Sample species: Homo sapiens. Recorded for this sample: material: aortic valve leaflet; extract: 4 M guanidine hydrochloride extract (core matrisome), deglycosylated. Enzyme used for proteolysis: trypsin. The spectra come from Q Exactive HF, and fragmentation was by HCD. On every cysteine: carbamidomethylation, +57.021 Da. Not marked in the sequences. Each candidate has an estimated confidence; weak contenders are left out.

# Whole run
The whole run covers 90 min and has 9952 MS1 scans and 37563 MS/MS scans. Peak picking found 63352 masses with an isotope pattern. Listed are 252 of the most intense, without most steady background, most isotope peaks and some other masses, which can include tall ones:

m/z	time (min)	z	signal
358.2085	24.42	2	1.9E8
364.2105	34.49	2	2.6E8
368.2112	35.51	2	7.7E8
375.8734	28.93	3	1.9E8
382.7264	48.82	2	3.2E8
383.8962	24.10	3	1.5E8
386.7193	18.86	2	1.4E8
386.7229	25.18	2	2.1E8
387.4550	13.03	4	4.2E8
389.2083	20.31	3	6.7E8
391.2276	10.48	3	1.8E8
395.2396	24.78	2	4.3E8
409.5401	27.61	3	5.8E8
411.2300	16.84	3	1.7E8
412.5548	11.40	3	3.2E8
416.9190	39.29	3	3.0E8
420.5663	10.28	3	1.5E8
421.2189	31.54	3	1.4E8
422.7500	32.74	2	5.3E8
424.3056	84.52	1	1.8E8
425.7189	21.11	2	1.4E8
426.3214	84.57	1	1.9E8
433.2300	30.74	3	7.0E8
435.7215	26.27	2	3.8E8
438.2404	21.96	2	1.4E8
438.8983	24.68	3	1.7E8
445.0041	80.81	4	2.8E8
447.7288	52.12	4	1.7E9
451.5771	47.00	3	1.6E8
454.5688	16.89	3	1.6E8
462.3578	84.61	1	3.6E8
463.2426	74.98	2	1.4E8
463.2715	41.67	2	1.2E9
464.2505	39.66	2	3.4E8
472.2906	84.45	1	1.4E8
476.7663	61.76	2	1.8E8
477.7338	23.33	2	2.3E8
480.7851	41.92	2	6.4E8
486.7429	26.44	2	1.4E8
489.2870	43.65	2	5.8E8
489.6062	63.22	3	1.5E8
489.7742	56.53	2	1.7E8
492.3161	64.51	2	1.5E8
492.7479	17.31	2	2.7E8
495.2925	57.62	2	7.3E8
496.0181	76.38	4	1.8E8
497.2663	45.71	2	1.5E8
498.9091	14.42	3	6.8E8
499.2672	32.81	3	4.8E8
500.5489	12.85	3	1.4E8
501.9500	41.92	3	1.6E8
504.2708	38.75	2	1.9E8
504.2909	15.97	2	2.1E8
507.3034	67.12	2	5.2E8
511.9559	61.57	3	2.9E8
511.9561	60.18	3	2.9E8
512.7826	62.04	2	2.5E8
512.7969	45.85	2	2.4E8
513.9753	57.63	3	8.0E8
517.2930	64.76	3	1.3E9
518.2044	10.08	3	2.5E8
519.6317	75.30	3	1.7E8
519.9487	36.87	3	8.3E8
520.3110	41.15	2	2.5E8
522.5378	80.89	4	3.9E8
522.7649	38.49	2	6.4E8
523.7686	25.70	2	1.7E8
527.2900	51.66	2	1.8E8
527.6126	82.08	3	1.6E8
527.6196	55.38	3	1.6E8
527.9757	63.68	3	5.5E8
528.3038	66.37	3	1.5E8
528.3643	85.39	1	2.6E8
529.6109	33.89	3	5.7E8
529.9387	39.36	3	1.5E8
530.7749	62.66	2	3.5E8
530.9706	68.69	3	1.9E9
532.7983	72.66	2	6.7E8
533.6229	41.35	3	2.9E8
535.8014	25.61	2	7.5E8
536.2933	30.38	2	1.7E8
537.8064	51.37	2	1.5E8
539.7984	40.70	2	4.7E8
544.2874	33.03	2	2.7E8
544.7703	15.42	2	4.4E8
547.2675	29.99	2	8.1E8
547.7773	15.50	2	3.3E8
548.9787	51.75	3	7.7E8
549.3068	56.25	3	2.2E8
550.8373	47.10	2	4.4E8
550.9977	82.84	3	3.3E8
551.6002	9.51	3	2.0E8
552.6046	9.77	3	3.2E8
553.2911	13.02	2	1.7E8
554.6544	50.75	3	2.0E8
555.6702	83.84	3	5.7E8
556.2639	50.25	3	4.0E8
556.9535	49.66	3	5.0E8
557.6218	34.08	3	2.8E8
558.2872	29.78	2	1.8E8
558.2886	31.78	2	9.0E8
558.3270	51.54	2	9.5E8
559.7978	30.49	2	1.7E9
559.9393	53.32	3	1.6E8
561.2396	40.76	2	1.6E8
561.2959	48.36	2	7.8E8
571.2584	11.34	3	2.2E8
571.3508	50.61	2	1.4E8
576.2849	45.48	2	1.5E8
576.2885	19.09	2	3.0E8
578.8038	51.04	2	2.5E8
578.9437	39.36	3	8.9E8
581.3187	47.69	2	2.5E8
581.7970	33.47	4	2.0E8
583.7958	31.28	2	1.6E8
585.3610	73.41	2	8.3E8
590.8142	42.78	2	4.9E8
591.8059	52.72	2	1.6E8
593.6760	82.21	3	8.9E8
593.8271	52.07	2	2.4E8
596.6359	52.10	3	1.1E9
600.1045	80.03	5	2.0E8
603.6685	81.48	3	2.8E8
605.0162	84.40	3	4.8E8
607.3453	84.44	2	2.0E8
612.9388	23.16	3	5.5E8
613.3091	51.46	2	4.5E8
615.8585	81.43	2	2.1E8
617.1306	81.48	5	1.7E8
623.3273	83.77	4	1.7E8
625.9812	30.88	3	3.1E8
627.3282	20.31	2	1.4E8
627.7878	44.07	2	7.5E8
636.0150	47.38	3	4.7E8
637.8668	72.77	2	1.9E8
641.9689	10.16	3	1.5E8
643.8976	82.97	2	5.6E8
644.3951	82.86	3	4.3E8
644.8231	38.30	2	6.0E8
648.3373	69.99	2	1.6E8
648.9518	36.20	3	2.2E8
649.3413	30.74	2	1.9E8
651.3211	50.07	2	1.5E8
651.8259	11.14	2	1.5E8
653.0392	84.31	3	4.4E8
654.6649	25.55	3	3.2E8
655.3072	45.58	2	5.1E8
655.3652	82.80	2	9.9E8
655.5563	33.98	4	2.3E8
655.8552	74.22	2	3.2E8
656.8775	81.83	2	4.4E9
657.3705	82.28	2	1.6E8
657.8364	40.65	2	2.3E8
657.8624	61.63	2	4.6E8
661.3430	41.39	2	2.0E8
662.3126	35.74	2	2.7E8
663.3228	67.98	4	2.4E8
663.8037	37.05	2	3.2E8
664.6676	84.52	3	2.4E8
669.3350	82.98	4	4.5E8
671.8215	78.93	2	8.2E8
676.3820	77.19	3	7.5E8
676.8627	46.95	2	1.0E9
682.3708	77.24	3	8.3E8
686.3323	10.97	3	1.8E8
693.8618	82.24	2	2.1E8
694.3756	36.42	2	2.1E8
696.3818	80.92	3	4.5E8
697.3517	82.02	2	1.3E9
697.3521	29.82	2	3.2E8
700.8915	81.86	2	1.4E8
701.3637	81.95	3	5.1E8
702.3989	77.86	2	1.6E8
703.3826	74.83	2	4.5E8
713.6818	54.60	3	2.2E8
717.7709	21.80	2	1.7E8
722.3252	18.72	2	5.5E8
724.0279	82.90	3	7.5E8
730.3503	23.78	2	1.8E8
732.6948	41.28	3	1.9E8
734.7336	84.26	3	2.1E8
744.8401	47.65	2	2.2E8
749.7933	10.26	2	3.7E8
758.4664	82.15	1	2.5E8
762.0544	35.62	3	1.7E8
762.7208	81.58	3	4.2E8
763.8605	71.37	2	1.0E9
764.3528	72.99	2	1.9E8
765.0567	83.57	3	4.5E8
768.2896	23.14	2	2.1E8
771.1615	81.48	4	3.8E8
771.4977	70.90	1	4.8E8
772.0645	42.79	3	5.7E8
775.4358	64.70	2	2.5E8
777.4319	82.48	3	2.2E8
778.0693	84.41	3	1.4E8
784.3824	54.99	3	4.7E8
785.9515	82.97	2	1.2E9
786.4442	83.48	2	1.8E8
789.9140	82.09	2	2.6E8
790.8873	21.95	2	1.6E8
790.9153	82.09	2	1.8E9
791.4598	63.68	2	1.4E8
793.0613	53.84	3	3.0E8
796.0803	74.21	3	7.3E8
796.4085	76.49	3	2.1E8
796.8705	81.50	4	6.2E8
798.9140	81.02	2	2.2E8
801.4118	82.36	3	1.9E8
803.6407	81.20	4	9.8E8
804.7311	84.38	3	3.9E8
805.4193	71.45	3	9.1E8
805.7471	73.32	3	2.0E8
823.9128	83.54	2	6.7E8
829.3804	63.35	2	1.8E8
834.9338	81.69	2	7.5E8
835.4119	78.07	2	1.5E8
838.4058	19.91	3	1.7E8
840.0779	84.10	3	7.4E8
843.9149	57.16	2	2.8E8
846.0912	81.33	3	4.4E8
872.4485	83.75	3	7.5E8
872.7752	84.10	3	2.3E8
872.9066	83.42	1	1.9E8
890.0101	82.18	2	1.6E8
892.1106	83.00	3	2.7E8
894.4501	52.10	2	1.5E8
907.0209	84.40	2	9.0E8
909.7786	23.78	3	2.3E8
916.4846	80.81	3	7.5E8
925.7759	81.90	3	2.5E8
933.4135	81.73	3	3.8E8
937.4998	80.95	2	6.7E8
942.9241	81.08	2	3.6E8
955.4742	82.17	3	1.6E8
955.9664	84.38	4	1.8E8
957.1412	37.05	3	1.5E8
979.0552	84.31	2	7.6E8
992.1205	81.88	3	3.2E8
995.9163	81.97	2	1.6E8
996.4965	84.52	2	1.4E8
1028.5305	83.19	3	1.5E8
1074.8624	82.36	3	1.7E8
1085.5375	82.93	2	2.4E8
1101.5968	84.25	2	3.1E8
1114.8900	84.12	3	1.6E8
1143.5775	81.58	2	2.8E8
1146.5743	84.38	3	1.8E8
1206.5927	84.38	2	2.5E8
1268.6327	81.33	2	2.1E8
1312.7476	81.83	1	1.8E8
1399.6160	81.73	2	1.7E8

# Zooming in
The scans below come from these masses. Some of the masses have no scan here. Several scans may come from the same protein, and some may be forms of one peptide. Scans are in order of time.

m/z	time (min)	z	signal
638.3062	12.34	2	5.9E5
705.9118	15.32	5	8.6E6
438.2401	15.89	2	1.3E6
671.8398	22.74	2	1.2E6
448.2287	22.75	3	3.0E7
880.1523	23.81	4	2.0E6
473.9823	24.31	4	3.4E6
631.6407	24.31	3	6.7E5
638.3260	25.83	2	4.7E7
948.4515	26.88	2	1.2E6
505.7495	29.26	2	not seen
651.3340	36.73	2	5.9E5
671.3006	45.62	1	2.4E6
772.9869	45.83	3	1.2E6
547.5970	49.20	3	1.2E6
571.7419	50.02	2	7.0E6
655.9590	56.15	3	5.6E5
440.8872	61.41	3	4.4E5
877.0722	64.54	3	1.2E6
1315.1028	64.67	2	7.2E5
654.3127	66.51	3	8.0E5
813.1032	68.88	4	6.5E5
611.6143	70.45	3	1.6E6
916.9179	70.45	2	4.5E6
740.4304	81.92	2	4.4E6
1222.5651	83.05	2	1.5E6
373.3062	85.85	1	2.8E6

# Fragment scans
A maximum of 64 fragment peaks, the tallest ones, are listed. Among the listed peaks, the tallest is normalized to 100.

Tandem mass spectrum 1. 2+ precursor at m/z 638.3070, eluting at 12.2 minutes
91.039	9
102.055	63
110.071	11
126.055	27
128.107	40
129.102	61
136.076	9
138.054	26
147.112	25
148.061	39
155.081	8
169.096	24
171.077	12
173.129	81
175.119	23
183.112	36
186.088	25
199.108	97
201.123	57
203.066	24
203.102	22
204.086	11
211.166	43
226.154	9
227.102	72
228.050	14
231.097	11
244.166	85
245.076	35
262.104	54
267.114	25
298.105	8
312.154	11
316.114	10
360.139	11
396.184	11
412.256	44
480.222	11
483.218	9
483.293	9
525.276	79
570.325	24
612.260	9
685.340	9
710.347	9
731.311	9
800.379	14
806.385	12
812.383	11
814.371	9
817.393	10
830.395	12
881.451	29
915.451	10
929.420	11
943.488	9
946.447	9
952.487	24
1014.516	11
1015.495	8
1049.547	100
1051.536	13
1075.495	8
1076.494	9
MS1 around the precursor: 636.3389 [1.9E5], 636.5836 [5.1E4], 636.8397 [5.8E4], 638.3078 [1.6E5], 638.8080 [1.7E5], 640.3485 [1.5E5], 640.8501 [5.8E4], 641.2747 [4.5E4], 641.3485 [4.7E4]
Peptide call: VTEENKELANE
Estimated probability: 99%
Assigned peaks:
- imm E, 102.055
- y1, 148.061
- a2, 173.129
- b2-H2O, 183.112
- b2, 201.123
- y2-NH3, 245.076
- y2, 262.104
- b3-H2O, 312.154
- y3-NH3, 316.114
- internal-TEE, 360.139
- y6-H2O, 685.340
- y7-NH3, 800.379
- b7-H2O, 812.383
- y7, 817.393
- b7, 830.395
- y8-NH3, 929.420
- b8, 943.488
- y8, 946.447
- b9, 1014.516
- y9, 1075.495
- y9 M+1, 1076.494

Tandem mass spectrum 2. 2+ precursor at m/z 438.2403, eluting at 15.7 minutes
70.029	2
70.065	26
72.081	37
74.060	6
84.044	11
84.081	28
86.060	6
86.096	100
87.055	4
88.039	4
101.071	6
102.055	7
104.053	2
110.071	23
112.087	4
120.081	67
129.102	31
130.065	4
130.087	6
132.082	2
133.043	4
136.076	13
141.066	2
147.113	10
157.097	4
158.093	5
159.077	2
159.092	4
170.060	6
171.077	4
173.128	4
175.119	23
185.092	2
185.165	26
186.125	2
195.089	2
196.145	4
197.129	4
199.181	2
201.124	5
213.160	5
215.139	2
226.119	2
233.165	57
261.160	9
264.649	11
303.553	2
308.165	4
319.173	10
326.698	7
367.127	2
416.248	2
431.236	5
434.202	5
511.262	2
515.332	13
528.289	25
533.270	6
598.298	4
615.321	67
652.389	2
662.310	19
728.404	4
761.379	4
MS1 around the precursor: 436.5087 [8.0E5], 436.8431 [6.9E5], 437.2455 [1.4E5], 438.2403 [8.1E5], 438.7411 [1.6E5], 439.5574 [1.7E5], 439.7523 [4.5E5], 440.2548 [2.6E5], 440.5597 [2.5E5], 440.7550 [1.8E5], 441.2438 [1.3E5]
Peptide call: FISPQQR
Estimated probability: 98%
Assigned peaks:
- imm P, 70.065
- imm Q-NH3, 84.044
- imm L/I, 86.096
- imm Q, 101.071
- imm R-NH3, 112.087
- imm F, 120.081
- internal-SP-CO, 157.097
- y1-NH3, 158.093
- internal-IS-CO, 173.128
- y1, 175.119
- internal-SP, 185.092
- internal-IS, 201.124
- internal-PQ, 226.119
- a2, 233.165
- b2, 261.160
- y4++, 264.649
- y5++, 308.165
- y3, 431.236
- y4-NH3, 511.262
- y4, 528.289
- y5-NH3, 598.298
- y5, 615.321
- y6, 728.404

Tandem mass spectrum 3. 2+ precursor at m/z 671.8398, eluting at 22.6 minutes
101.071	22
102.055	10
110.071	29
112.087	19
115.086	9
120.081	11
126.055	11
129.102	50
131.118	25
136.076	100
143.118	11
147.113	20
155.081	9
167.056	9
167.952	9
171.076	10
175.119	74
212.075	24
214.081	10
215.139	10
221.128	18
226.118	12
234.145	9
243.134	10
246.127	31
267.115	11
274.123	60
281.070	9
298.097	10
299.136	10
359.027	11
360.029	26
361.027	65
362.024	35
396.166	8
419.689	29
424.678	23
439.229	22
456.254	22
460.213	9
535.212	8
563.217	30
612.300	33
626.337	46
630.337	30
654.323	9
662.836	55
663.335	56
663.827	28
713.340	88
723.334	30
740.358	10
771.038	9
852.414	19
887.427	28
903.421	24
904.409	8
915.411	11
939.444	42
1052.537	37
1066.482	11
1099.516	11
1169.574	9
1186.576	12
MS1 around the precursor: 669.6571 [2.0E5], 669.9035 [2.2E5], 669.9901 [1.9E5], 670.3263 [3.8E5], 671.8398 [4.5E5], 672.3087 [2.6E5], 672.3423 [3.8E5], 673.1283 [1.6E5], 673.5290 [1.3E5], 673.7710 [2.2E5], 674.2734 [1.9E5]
Peptide call: LCLSRPCPPSR
Estimated probability: 90%
Assigned peaks:
- imm R-NH3, 112.087
- y1, 175.119
- a2, 246.127
- b2, 274.123
- y4-NH3, 439.229
- y4, 456.254
- b5, 630.337
- p-H2O++, 662.836
- p-NH3++, 663.335
- y6, 713.340
- y7-NH3, 852.414
- b7, 887.427
- y8-NH3, 939.444
- y9-NH3, 1052.537

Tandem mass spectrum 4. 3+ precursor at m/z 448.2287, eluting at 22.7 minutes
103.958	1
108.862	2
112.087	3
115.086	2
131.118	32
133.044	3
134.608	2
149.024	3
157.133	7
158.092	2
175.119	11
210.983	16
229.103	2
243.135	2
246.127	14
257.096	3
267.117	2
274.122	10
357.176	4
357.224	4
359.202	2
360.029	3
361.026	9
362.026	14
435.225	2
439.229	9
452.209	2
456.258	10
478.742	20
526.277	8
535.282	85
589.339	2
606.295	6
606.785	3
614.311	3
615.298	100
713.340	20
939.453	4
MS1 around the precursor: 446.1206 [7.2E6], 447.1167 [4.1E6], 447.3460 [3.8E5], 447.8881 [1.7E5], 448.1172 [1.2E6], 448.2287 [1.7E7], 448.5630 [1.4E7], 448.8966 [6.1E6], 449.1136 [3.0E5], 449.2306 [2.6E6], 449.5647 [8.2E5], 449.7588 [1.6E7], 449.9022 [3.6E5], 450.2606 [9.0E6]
The same neutral mass as scan 3, in a different charge state and at about the same time. The peaks in common include scan 3's b2, y1, y4 and y6.
Peptide call: LCLSRPCPPSR
Estimated probability: 99%
Assigned peaks:
- imm R-NH3, 112.087
- imm C(cam), 133.044
- y1-NH3, 158.092
- y1, 175.119
- a2, 246.127
- b2, 274.122
- y6++, 357.176
- internal-LSR, 357.224
- y3, 359.202
- y7++, 435.225
- y4-NH3, 439.229
- y4, 456.258
- y8++, 478.742
- y9-H2O++, 526.277
- y9++, 535.282
- y10-H2O++, 606.295
- y10-NH3++, 606.785
- y10++, 615.298
- y6, 713.340
- y8-NH3, 939.453

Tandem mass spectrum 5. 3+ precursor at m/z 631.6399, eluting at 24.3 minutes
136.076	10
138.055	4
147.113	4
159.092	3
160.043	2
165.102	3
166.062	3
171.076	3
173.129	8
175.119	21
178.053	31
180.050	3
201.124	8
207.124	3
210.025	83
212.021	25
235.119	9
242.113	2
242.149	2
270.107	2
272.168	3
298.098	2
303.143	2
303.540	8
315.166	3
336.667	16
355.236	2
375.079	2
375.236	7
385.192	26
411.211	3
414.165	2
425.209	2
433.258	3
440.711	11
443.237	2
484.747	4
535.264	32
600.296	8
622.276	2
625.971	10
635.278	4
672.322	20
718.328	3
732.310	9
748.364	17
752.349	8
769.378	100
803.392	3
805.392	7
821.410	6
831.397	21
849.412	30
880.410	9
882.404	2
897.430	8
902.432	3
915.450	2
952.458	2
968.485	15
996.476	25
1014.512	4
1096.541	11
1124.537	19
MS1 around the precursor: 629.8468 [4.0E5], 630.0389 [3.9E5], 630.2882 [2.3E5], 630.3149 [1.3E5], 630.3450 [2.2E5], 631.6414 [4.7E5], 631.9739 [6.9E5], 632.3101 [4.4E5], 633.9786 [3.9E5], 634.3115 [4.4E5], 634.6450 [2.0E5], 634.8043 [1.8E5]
Peptide call: LYREGETFQPHCSIR
Estimated probability: 99%
Assigned peaks:
- imm Y, 136.076
- internal-SI-CO, 173.129
- y1, 175.119
- internal-SI, 201.124
- internal-PH-CO, 207.124
- internal-PH, 235.119
- internal-HC, 298.098
- y5++, 336.667
- y3, 375.236
- y6++, 385.192
- b7++, 425.209
- b3, 433.258
- y7-NH3++, 440.711
- y4, 535.264
- p-NH3+++, 625.971
- y5, 672.322
- b6, 748.364
- y6-NH3, 752.349
- y6, 769.378
- a7, 821.410
- b7-H2O, 831.397
- b7, 849.412
- y7-NH3, 880.410
- y7, 897.430
- a8, 968.485
- b8, 996.476
- a9, 1096.541
- b9, 1124.537

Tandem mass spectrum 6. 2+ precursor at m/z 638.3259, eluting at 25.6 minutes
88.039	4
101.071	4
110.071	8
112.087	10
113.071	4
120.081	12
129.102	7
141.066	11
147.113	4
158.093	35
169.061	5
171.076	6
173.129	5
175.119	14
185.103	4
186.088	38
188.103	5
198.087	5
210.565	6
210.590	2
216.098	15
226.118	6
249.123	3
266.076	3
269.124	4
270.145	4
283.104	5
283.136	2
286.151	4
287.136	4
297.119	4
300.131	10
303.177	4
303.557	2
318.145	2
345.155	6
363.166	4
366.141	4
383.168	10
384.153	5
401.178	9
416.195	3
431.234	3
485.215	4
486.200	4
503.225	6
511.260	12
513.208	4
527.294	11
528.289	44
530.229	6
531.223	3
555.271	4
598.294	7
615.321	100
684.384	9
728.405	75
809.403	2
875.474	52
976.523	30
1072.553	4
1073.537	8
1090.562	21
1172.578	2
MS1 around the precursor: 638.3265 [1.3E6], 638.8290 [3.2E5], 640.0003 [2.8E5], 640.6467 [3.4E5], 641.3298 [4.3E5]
Compared with scan 2, this peptide measures about 400.17 Da heavier. Shared peaks include that scan's y1, y3, y4, y5 and y6.
Peptide call: NANTFISPQQR
Estimated probability: 99%
Assigned peaks:
- imm Q, 101.071
- imm R-NH3, 112.087
- imm F, 120.081
- a2, 158.093
- b2-NH3, 169.061
- y1, 175.119
- b2, 186.088
- internal-NT-CO, 188.103
- internal-NT-H2O, 198.087
- internal-NT, 216.098
- internal-PQ, 226.118
- internal-TF, 249.123
- internal-ANT-H2O, 269.124
- b3-NH3, 283.104
- y2-NH3, 286.151
- internal-ANT, 287.136
- b3, 300.131
- y2, 303.177
- internal-NTF-H2O, 345.155
- internal-NTF, 363.166
- b4-H2O, 383.168
- b4-NH3, 384.153
- b4, 401.178
- y3, 431.234
- y4-NH3, 511.260
- y4, 528.289
- b5-NH3, 531.223
- y5-NH3, 598.294
- y5, 615.321
- y6, 728.405
- y7, 875.474
- y8, 976.523
- y9-H2O, 1072.553
- y9-NH3, 1073.537
- y9, 1090.562

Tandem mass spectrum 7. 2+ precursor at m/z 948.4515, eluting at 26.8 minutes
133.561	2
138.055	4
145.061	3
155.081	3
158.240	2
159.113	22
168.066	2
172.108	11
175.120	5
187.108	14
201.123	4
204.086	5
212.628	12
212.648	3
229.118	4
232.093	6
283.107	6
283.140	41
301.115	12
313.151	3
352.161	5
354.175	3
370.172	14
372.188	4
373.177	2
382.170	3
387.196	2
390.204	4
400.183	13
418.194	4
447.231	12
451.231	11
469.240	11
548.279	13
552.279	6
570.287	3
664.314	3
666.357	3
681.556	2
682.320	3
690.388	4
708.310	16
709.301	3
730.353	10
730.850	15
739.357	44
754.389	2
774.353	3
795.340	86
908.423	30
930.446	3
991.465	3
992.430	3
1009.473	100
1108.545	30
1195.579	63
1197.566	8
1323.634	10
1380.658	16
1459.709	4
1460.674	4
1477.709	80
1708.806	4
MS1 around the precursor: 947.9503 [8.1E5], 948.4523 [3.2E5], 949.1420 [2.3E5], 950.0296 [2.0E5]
Peptide call: unknown

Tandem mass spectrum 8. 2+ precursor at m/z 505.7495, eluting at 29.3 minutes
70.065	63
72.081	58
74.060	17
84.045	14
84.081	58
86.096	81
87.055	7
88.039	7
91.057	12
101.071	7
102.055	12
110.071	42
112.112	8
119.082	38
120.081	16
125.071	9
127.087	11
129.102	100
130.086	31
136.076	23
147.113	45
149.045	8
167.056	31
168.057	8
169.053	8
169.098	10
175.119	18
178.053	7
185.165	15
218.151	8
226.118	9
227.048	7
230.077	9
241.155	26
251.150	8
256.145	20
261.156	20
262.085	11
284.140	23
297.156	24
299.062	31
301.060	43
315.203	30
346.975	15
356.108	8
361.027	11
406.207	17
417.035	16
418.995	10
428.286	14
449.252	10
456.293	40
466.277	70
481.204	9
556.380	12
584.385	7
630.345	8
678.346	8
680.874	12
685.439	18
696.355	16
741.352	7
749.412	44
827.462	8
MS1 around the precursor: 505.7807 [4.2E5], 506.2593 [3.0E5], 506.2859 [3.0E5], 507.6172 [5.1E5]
Peptide call: TCPWPPPR
Estimated probability: 40%
Close rivals: anything else, 60%
Assigned peaks:
- imm P, 70.065
- a1, 74.060
- y1, 175.119
- b2, 262.085
- y4-NH3, 449.252
- y4, 466.277
- y6, 749.412

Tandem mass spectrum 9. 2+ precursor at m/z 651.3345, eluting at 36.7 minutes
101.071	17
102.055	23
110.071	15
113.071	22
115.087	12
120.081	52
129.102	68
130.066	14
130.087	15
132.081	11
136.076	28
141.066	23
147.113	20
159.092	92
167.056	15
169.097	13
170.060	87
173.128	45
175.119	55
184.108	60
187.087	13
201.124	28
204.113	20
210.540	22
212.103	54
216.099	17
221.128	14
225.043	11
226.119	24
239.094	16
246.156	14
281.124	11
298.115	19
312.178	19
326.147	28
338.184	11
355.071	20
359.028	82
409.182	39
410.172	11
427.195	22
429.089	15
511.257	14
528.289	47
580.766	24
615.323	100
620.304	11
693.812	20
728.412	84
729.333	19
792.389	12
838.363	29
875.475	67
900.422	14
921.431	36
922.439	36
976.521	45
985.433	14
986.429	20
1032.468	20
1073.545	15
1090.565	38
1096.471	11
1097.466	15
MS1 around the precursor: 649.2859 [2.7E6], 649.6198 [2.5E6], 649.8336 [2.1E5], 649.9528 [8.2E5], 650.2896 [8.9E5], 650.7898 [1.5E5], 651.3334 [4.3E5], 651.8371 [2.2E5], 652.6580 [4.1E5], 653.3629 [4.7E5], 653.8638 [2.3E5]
Compared with scan 6, the neutral mass is about 26.02 Da heavier. Shared peaks include scan 6's y1, y4, y5, y6, y7, y8 and y9. Shifted by that mass: scan 6's b2 to 212.103, b3 to 326.147, b4 to 427.195.
Peptide call: [Delta:H(2)C(2)]-NANTFISPQQR
Estimated probability: 90%
Assigned peaks:
- imm Q, 101.071
- a1, 113.071
- imm F, 120.081
- b1, 141.066
- internal-IS-CO, 173.128
- y1, 175.119
- a2, 184.108
- internal-IS, 201.124
- b2, 212.103
- internal-NT, 216.099
- internal-PQ, 226.119
- b3, 326.147
- b4-H2O, 409.182
- b4-NH3, 410.172
- b4, 427.195
- y4, 528.289
- y5, 615.323
- y6, 728.412
- y7, 875.475
- y8, 976.521
- y9-NH3, 1073.545
- y9, 1090.565

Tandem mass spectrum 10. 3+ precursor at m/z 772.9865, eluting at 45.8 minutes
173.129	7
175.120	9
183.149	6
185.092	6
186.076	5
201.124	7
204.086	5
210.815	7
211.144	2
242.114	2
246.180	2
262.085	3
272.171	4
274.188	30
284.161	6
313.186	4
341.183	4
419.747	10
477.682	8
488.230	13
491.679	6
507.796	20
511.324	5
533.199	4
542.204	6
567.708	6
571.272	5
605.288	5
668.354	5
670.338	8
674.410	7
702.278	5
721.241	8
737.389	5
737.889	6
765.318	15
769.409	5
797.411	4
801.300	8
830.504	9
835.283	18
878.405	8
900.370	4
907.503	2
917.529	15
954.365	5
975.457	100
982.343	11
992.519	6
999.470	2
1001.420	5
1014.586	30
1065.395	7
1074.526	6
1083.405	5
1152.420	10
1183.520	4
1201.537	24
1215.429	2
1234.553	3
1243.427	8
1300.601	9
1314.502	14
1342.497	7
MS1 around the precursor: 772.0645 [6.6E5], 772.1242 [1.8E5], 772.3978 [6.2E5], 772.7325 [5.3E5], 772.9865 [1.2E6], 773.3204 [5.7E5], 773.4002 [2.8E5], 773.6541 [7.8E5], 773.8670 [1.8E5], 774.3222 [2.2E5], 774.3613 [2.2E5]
Peptide call: CRCEDGGFTCVPLCSEDVR
Estimated probability: 99%
Assigned peaks:
- y1, 175.120
- internal-PL-CO, 183.149
- internal-PL, 211.144
- internal-TC, 262.085
- y2, 274.188
- y8++, 488.230
- b8++, 491.679
- b9-H2O++, 533.199
- b9++, 542.204
- y5, 605.288
- internal-PLCSED, 702.278
- b5, 721.241
- y6, 765.318
- b7, 835.283
- y7, 878.405
- y8, 975.457
- b8, 982.343
- b9-H2O, 1065.395
- y9, 1074.526
- b9, 1083.405
- a10, 1215.429
- y10, 1234.553
- b10, 1243.427
- a11, 1314.502
- b11, 1342.497
Looks chimeric with: VTTVASHTSDSDVPSGVTEVVVK/3 at m/z 772.06, with b2 201.124, y2 246.180, y6 674.410, b8 797.411, y8 830.504, y9 917.529, b10 999.470, y10 1014.586, b12 1201.537, b13 1300.601

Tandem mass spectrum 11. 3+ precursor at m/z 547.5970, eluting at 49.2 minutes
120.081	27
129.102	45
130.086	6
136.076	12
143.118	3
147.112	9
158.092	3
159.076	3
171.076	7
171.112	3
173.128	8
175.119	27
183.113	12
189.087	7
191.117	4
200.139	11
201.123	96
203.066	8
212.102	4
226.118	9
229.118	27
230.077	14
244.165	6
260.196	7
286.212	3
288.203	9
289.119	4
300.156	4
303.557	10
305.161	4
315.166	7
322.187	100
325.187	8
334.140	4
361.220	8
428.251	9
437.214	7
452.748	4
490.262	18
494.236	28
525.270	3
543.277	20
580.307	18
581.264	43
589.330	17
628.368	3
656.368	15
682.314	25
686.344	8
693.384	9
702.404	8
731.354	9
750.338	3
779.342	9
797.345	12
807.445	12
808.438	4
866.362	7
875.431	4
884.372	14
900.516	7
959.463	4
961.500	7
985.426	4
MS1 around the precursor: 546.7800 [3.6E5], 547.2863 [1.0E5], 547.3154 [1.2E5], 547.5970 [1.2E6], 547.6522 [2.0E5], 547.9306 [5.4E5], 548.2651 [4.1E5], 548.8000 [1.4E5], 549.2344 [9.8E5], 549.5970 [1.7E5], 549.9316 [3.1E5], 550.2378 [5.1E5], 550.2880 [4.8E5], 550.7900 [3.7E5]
Peptide call: DLAKDITSDTSGDFR
Estimated probability: 99%
Assigned peaks:
- imm F, 120.081
- y1-NH3, 158.092
- internal-TS-H2O, 171.076
- y1, 175.119
- internal-TS, 189.087
- internal-AK, 200.139
- a2, 201.123
- internal-SD, 203.066
- b2, 229.118
- b3, 300.156
- y2-NH3, 305.161
- internal-AKD, 315.166
- y2, 322.187
- b4, 428.251
- y3, 437.214
- y4, 494.236
- b5-H2O, 525.270
- b5, 543.277
- y5, 581.264
- a6, 628.368
- b6, 656.368
- y6, 682.314
- y7-H2O, 779.342
- y7, 797.345
- y8-H2O, 866.362
- y8, 884.372
- b9, 959.463
- y9, 985.426

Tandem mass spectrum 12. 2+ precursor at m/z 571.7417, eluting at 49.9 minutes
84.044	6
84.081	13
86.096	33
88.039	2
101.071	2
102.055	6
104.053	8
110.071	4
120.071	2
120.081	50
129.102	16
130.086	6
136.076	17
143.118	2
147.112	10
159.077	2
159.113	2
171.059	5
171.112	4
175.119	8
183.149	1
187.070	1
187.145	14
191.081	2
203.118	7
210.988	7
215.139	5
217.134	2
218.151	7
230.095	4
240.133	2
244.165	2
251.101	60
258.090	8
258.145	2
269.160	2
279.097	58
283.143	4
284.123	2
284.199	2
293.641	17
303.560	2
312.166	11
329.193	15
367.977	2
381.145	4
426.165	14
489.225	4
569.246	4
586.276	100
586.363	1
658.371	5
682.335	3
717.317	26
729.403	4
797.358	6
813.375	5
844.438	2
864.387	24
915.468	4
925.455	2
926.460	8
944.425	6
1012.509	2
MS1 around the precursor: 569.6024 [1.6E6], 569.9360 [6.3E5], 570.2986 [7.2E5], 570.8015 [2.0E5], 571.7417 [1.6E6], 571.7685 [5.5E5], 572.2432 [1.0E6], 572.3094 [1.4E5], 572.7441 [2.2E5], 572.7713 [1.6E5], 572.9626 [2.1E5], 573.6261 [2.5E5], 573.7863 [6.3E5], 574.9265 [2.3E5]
Peptide call: DYFMPCPGR
Estimated probability: 99%
Assigned peaks:
- a1, 88.039
- imm M, 104.053
- imm F, 120.081
- imm Y, 136.076
- y1, 175.119
- internal-PC-CO, 230.095
- a2, 251.101
- internal-PC, 258.090
- b2, 279.097
- y5++, 293.641
- y3-NH3, 312.166
- y3, 329.193
- b3, 426.165
- y4, 489.225
- y5-NH3, 569.246
- y5, 586.276
- y6, 717.317
- y7, 864.387

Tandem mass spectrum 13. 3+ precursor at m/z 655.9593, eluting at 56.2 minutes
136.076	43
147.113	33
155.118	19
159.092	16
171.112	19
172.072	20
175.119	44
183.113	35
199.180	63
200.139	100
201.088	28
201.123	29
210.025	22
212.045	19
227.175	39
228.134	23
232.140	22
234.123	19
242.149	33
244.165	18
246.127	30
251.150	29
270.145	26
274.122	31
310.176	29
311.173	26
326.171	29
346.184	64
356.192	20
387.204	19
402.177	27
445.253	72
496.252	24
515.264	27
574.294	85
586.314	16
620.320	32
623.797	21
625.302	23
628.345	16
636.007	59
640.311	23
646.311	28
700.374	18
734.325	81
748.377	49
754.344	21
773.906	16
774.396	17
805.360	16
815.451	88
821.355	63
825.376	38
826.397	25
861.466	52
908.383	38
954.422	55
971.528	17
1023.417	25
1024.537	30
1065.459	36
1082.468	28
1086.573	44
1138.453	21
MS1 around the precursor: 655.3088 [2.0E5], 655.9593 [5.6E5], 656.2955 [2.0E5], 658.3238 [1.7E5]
Peptide call: GALCLLAEDDSSCEVNGR
Estimated probability: 99%
Assigned peaks:
- y1, 175.119
- y2, 232.140
- b3, 242.149
- y3, 346.184
- internal-LCL, 387.204
- b4, 402.177
- y4, 445.253
- b5, 515.264
- y5, 574.294
- b6, 628.345
- y6, 734.325
- y7, 821.355
- y8, 908.383
- y9, 1023.417
- y10, 1138.453
Looks chimeric with: NLQEAEEWYK/2 at m/z 655.31, with y1 147.113, b2 228.134, y2 310.176, b3 356.192, y3 496.252, y4 625.302, y5 754.344, y6 825.376, y7 954.422

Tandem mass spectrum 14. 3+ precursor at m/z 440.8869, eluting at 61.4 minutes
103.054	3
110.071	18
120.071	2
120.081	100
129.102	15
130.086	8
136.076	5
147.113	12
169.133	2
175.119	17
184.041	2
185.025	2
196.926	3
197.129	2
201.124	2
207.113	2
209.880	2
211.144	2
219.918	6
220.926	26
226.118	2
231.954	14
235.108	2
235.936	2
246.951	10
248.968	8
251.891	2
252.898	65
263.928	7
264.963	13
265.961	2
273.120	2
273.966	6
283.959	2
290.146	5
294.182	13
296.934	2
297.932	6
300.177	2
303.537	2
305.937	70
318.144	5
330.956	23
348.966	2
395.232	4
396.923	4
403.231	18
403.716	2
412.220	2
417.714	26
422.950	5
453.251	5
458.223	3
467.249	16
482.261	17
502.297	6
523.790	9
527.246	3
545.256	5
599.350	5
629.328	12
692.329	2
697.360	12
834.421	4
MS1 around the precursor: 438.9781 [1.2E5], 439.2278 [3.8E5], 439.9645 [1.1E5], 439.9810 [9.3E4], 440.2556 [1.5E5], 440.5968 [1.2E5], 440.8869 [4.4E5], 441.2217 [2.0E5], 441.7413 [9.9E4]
Peptide call: DKVN[Deamidated]SFFSTFK
Estimated probability: 98%
Assigned peaks:
- imm F, 120.081
- y1-H2O, 129.102
- y1-NH3, 130.086
- y1, 147.113
- b2-H2O, 226.118
- y2, 294.182
- y3, 395.232
- b4, 458.223
- y4, 482.261
- b5-H2O, 527.246
- b5, 545.256
- y5, 629.328
- b6, 692.329

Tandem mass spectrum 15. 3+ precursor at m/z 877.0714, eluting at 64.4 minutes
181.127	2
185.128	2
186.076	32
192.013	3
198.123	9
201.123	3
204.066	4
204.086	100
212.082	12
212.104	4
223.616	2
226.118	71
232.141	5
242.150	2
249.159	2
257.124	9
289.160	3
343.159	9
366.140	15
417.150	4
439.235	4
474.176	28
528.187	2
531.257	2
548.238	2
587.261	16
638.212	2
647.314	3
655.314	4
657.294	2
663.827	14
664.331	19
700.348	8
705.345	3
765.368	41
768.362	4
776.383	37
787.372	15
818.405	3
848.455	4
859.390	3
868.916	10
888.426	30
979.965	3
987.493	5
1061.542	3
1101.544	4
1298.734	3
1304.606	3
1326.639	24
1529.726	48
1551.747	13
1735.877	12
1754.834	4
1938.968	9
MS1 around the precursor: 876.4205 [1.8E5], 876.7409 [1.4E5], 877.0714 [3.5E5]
Peptide call: ALPQPQN[Glycan:HexNAc2Hex3]VTSLLGCTH isolated at M+1
Estimated probability: 90%
Assigned peaks:
- b2, 185.128
- ox HexNAc-H2O, 186.076
- internal-PQ-CO, 198.123
- internal-VT, 201.123
- ox HexNAc, 204.086
- internal-PQ, 226.118
- y2, 257.124
- ox HexHexNAc, 366.140
- y3, 417.150
- y4, 474.176
- ox Hex2HexNAc, 528.187
- y5, 587.261
- y12-NH3++, 655.314
- y12++, 663.827
- y12++ M+1, 664.331
- y6, 700.348
- y14++, 776.383
- y7, 787.372
- b8, 848.455
- y8, 888.426
- y9, 987.493
- y10, 1101.544
- y12, 1326.639
- y14, 1551.747
- Y0, 1735.877
- Y1, 1938.968

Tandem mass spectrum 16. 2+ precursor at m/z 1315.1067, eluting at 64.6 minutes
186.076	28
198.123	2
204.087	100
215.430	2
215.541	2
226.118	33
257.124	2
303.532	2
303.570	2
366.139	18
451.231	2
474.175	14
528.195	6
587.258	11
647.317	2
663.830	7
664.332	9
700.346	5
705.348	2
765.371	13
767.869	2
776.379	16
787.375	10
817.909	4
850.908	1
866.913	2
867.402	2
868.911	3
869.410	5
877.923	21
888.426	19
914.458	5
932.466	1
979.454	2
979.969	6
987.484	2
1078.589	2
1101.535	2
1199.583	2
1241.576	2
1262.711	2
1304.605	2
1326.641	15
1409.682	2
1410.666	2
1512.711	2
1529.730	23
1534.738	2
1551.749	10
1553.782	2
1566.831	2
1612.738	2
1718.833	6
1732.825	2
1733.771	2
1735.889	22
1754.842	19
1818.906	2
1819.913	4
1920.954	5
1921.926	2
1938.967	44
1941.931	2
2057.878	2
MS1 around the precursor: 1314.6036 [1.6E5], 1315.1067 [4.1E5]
Peptide call: ALPQPQN[Glycan:HexNAc2Hex3]VTSLLGCTH isolated at M+1
Estimated probability: 90%
Assigned peaks:
- ox HexNAc-H2O, 186.076
- internal-PQ-CO, 198.123
- ox HexNAc, 204.087
- internal-PQ, 226.118
- y2, 257.124
- ox HexHexNAc, 366.139
- internal-PQPQ, 451.231
- y4, 474.175
- ox Hex2HexNAc, 528.195
- y5, 587.258
- y12++, 663.830
- y12++ M+1, 664.332
- y6, 700.346
- y14-NH3++, 767.869
- y14++, 776.379
- y7, 787.375
- y8, 888.426
- b9-NH3, 932.466
- y9, 987.484
- y10, 1101.535
- b12, 1262.711
- y12, 1326.641
- y14-NH3, 1534.738
- y14, 1551.749
- Y0, 1735.889
- Y1, 1938.967

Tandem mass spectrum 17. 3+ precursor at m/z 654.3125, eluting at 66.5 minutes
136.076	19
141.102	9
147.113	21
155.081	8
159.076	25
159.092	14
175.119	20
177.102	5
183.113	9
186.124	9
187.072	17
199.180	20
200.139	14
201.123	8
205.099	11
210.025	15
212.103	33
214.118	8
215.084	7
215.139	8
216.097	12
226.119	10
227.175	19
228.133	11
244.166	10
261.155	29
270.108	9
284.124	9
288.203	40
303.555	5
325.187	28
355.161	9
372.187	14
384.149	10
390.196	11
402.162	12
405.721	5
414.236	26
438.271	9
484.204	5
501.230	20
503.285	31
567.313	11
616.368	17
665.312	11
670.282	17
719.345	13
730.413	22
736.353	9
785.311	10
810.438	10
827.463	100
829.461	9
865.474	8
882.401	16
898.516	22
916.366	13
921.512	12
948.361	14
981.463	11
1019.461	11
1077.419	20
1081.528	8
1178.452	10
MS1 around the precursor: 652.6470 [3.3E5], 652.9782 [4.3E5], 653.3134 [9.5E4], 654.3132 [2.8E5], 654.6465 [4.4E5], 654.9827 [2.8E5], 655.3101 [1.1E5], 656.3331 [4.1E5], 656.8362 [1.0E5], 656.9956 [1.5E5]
Peptide call: DATNVGDEGGFAPNILENK
Estimated probability: 99%
Assigned peaks:
- y1, 147.113
- a2, 159.076
- internal-GF-CO, 177.102
- internal-NV-CO, 186.124
- b2, 187.072
- internal-IL-CO, 199.180
- internal-NI-CO, 200.139
- internal-GF, 205.099
- internal-PN, 212.103
- internal-NV, 214.118
- internal-TN, 216.097
- internal-IL, 227.175
- internal-NI, 228.133
- y2, 261.155
- b3-H2O, 270.108
- internal-PNI, 325.187
- y3-H2O, 372.187
- b4-H2O, 384.149
- y3, 390.196
- b4, 402.162
- y7-NH3++, 405.721
- y7++, 414.236
- internal-PNIL, 438.271
- b5-NH3, 484.204
- b5, 501.230
- y4, 503.285
- internal-PNILE, 567.313
- y5, 616.368
- y6, 730.413
- y7-NH3, 810.438
- y7, 827.463
- b10, 916.366

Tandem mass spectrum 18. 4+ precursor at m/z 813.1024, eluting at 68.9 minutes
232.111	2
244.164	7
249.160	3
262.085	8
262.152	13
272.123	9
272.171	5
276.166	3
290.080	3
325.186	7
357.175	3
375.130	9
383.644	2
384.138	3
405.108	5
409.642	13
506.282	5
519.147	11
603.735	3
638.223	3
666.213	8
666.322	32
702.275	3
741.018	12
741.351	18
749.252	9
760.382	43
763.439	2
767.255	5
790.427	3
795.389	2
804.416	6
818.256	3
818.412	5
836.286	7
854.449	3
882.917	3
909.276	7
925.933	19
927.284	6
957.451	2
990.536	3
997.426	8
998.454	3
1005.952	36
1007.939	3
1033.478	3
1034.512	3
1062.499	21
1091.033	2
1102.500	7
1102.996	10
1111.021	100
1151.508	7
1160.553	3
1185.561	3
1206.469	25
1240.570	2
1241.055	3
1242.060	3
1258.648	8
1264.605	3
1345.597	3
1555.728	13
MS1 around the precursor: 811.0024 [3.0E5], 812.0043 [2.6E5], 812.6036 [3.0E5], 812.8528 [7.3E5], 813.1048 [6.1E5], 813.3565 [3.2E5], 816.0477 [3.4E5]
Peptide call: CEDGGFTCVPLCSEDVRLPSWDCPHPR isolated at M+3
Estimated probability: 99%
Assigned peaks:
- a2, 262.085
- y2, 272.171
- b2, 290.080
- b3, 405.108
- y4, 506.282
- b5, 519.147
- a6, 638.223
- b6, 666.213
- y5, 666.322
- internal-PLCSED, 702.275
- y18+++, 741.018
- y18+++ M+1, 741.351
- b7-H2O, 749.252
- y12++, 760.382
- b7, 767.255
- b8-H2O, 909.276
- y15++, 925.933
- b8, 927.284
- y16-NH3++, 997.426
- y16++, 1005.952
- y17++, 1062.499
- y18-NH3++, 1102.500
- y18-NH3++ M+1, 1102.996
- y18++, 1111.021
- y9, 1151.508
- y19++, 1160.553
- y20++, 1240.570
- y10, 1264.605

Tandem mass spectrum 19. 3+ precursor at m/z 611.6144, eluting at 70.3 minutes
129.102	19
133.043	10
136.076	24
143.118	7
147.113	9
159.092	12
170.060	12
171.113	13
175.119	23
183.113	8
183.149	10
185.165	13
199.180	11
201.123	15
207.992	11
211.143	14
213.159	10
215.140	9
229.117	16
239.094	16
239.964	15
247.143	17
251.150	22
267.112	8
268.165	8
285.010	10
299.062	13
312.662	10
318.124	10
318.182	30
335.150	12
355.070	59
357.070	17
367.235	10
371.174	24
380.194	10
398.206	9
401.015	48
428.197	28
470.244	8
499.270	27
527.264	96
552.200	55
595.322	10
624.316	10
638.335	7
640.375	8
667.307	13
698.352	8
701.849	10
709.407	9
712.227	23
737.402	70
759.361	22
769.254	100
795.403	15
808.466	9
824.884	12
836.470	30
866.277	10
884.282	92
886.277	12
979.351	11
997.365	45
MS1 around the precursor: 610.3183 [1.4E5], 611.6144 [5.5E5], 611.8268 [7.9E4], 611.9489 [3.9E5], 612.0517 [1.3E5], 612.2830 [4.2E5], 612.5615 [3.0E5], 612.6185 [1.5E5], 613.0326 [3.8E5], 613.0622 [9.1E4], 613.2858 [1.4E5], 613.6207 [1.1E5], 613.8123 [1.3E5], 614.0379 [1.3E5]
Peptide call: CPLGVPLVLDGCGCCR
Estimated probability: 99%
Assigned peaks:
- a1, 133.043
- internal-LG-CO, 143.118
- internal-LG, 171.113
- y1, 175.119
- internal-PL-CO, 183.149
- internal-LV-CO, 185.165
- internal-LD-CO, 201.123
- internal-PL, 211.143
- internal-LV, 213.159
- internal-LD, 229.117
- internal-PLG, 268.165
- y2-NH3, 318.124
- y2, 335.150
- internal-PLGV, 367.235
- b3, 371.174
- b4, 428.197
- a5, 499.270
- b5, 527.264
- y4, 552.200
- b6, 624.316
- a7, 709.407
- y5, 712.227
- b7, 737.402
- y6, 769.254
- b8, 836.470
- y7-H2O, 866.277
- y7, 884.282
- y8-H2O, 979.351
- y8, 997.365

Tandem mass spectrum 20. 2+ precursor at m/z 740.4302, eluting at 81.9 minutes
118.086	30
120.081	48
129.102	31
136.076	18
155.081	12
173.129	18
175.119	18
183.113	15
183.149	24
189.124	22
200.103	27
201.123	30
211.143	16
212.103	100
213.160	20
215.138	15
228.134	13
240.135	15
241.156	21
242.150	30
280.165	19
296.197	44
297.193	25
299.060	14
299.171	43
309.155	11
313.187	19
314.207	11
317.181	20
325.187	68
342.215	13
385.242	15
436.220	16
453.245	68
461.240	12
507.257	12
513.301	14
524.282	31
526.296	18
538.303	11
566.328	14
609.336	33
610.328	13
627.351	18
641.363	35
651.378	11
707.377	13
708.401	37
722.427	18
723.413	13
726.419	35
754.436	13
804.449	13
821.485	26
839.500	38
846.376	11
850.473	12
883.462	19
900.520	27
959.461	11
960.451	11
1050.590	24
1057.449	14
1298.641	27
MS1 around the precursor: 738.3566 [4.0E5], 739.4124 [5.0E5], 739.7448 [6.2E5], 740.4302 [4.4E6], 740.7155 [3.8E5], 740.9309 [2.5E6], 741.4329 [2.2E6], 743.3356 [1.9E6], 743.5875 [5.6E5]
Peptide call: VTIAQGGVLPNIQAV
Estimated probability: 99%
Assigned peaks:
- y1, 118.086
- a2, 173.129
- b2-H2O, 183.113
- y2, 189.124
- b2, 201.123
- b3-H2O, 296.197
- y3-H2O, 299.171
- internal-IAQ, 313.187
- b3, 314.207
- y3, 317.181
- internal-LPN, 325.187
- b4, 385.242
- internal-PNIQ, 453.245
- b5, 513.301
- internal-PNIQA, 524.282
- b7-H2O, 609.336
- b7-NH3, 610.328
- b7, 627.351
- y6, 641.363
- b8-H2O, 708.401
- b8, 726.419
- y7, 754.436
- b9-H2O, 821.485
- b9, 839.500
- b11, 1050.590

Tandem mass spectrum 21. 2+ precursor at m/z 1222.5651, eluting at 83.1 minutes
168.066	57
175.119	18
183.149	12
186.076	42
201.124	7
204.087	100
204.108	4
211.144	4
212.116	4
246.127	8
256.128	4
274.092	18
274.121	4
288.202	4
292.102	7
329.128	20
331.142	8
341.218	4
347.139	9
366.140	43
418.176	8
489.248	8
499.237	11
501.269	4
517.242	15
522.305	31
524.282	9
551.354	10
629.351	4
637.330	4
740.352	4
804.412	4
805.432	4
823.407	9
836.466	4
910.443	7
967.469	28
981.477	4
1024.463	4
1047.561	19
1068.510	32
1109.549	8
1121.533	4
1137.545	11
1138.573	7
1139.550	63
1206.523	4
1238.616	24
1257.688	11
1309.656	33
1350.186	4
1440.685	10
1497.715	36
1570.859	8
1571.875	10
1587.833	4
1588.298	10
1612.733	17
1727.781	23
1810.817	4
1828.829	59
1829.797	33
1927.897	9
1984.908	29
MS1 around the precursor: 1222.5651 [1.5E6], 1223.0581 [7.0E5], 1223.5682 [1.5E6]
Peptide call: VSCLGVTDDGMAVATGSWDSFLR
Estimated probability: 99%
Assigned peaks:
- y1, 175.119
- internal-VT, 201.124
- internal-CL-CO, 246.127
- internal-CL, 274.121
- y2, 288.202
- b3-H2O, 329.128
- internal-CLG, 331.142
- b3, 347.139
- internal-SCLG, 418.176
- a5, 489.248
- b5-H2O, 499.237
- b5, 517.242
- y4, 522.305
- y5, 637.330
- y14-H2O++, 740.352
- y6, 823.407
- y7, 910.443
- y8, 967.469
- y9, 1068.510
- y10-H2O, 1121.533
- y10, 1139.550
- b12, 1206.523
- y11, 1238.616
- y12, 1309.656
- y13, 1440.685
- y14, 1497.715
- y15, 1612.733
- y16, 1727.781
- y17-H2O, 1810.817
- y17, 1828.829
- y18, 1927.897
- y19, 1984.908

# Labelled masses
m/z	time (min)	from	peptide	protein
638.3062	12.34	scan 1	VTEENKELANE	THBS1
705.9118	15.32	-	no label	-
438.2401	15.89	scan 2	FISPQQR	MGP
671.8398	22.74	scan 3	LCLSRPCPPSR	CCN5
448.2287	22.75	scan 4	LCLSRPCPPSR	CCN5
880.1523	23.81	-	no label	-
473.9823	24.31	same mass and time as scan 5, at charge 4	LYREGETFQPHCSIR	CCN5
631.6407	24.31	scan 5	LYREGETFQPHCSIR	CCN5
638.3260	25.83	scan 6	NANTFISPQQR	MGP
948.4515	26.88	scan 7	no label	-
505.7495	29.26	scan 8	TCPWPPPR (only a guess)	CCN5, if the peptide is right
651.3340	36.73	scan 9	[Delta:H(2)C(2)]-NANTFISPQQR	MGP
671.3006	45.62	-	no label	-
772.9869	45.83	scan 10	CRCEDGGFTCVPLCSEDVR	CCN5
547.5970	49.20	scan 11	DLAKDITSDTSGDFR	ANXA1
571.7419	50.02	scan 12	DYFMPCPGR	HPX
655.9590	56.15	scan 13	GALCLLAEDDSSCEVNGR	CCN5
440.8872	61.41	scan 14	DKVN[Deamidated]SFFSTFK	APOA4
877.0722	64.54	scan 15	ALPQPQN[Glycan:HexNAc2Hex3]VTSLLGCTH isolated at M+1	HPX
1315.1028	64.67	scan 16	ALPQPQN[Glycan:HexNAc2Hex3]VTSLLGCTH isolated at M+1	HPX
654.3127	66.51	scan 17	DATNVGDEGGFAPNILENK	ENO1
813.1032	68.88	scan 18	CEDGGFTCVPLCSEDVRLPSWDCPHPR isolated at M+3	CCN5
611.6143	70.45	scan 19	CPLGVPLVLDGCGCCR	CCN5
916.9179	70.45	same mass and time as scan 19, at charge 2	CPLGVPLVLDGCGCCR	CCN5
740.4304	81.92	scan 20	VTIAQGGVLPNIQAV	H2AC18 (or a close relative)
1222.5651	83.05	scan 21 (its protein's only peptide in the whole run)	VSCLGVTDDGMAVATGSWDSFLR	GNB4 (rests on one peptide)
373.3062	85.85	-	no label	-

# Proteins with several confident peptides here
- Scans 2, 6 and 9: 2 peptides of Matrix Gla protein (MGP, P08493). These scans cover residues 39-49 of its 103 residues.
- Scans 3, 4, 5, 10, 13, 18 and 19: 6 peptides of CCN family member 5 (CCN5, O76076). These scans cover residues 39-54, 88-149 and 231-241 of its 250 residues. Scan 8 may belong here too.
- Scans 12, 15 and 16: 2 peptides of Hemopexin (HPX, P02790). These scans cover residues 226-234 and 447-462 of its 462 residues.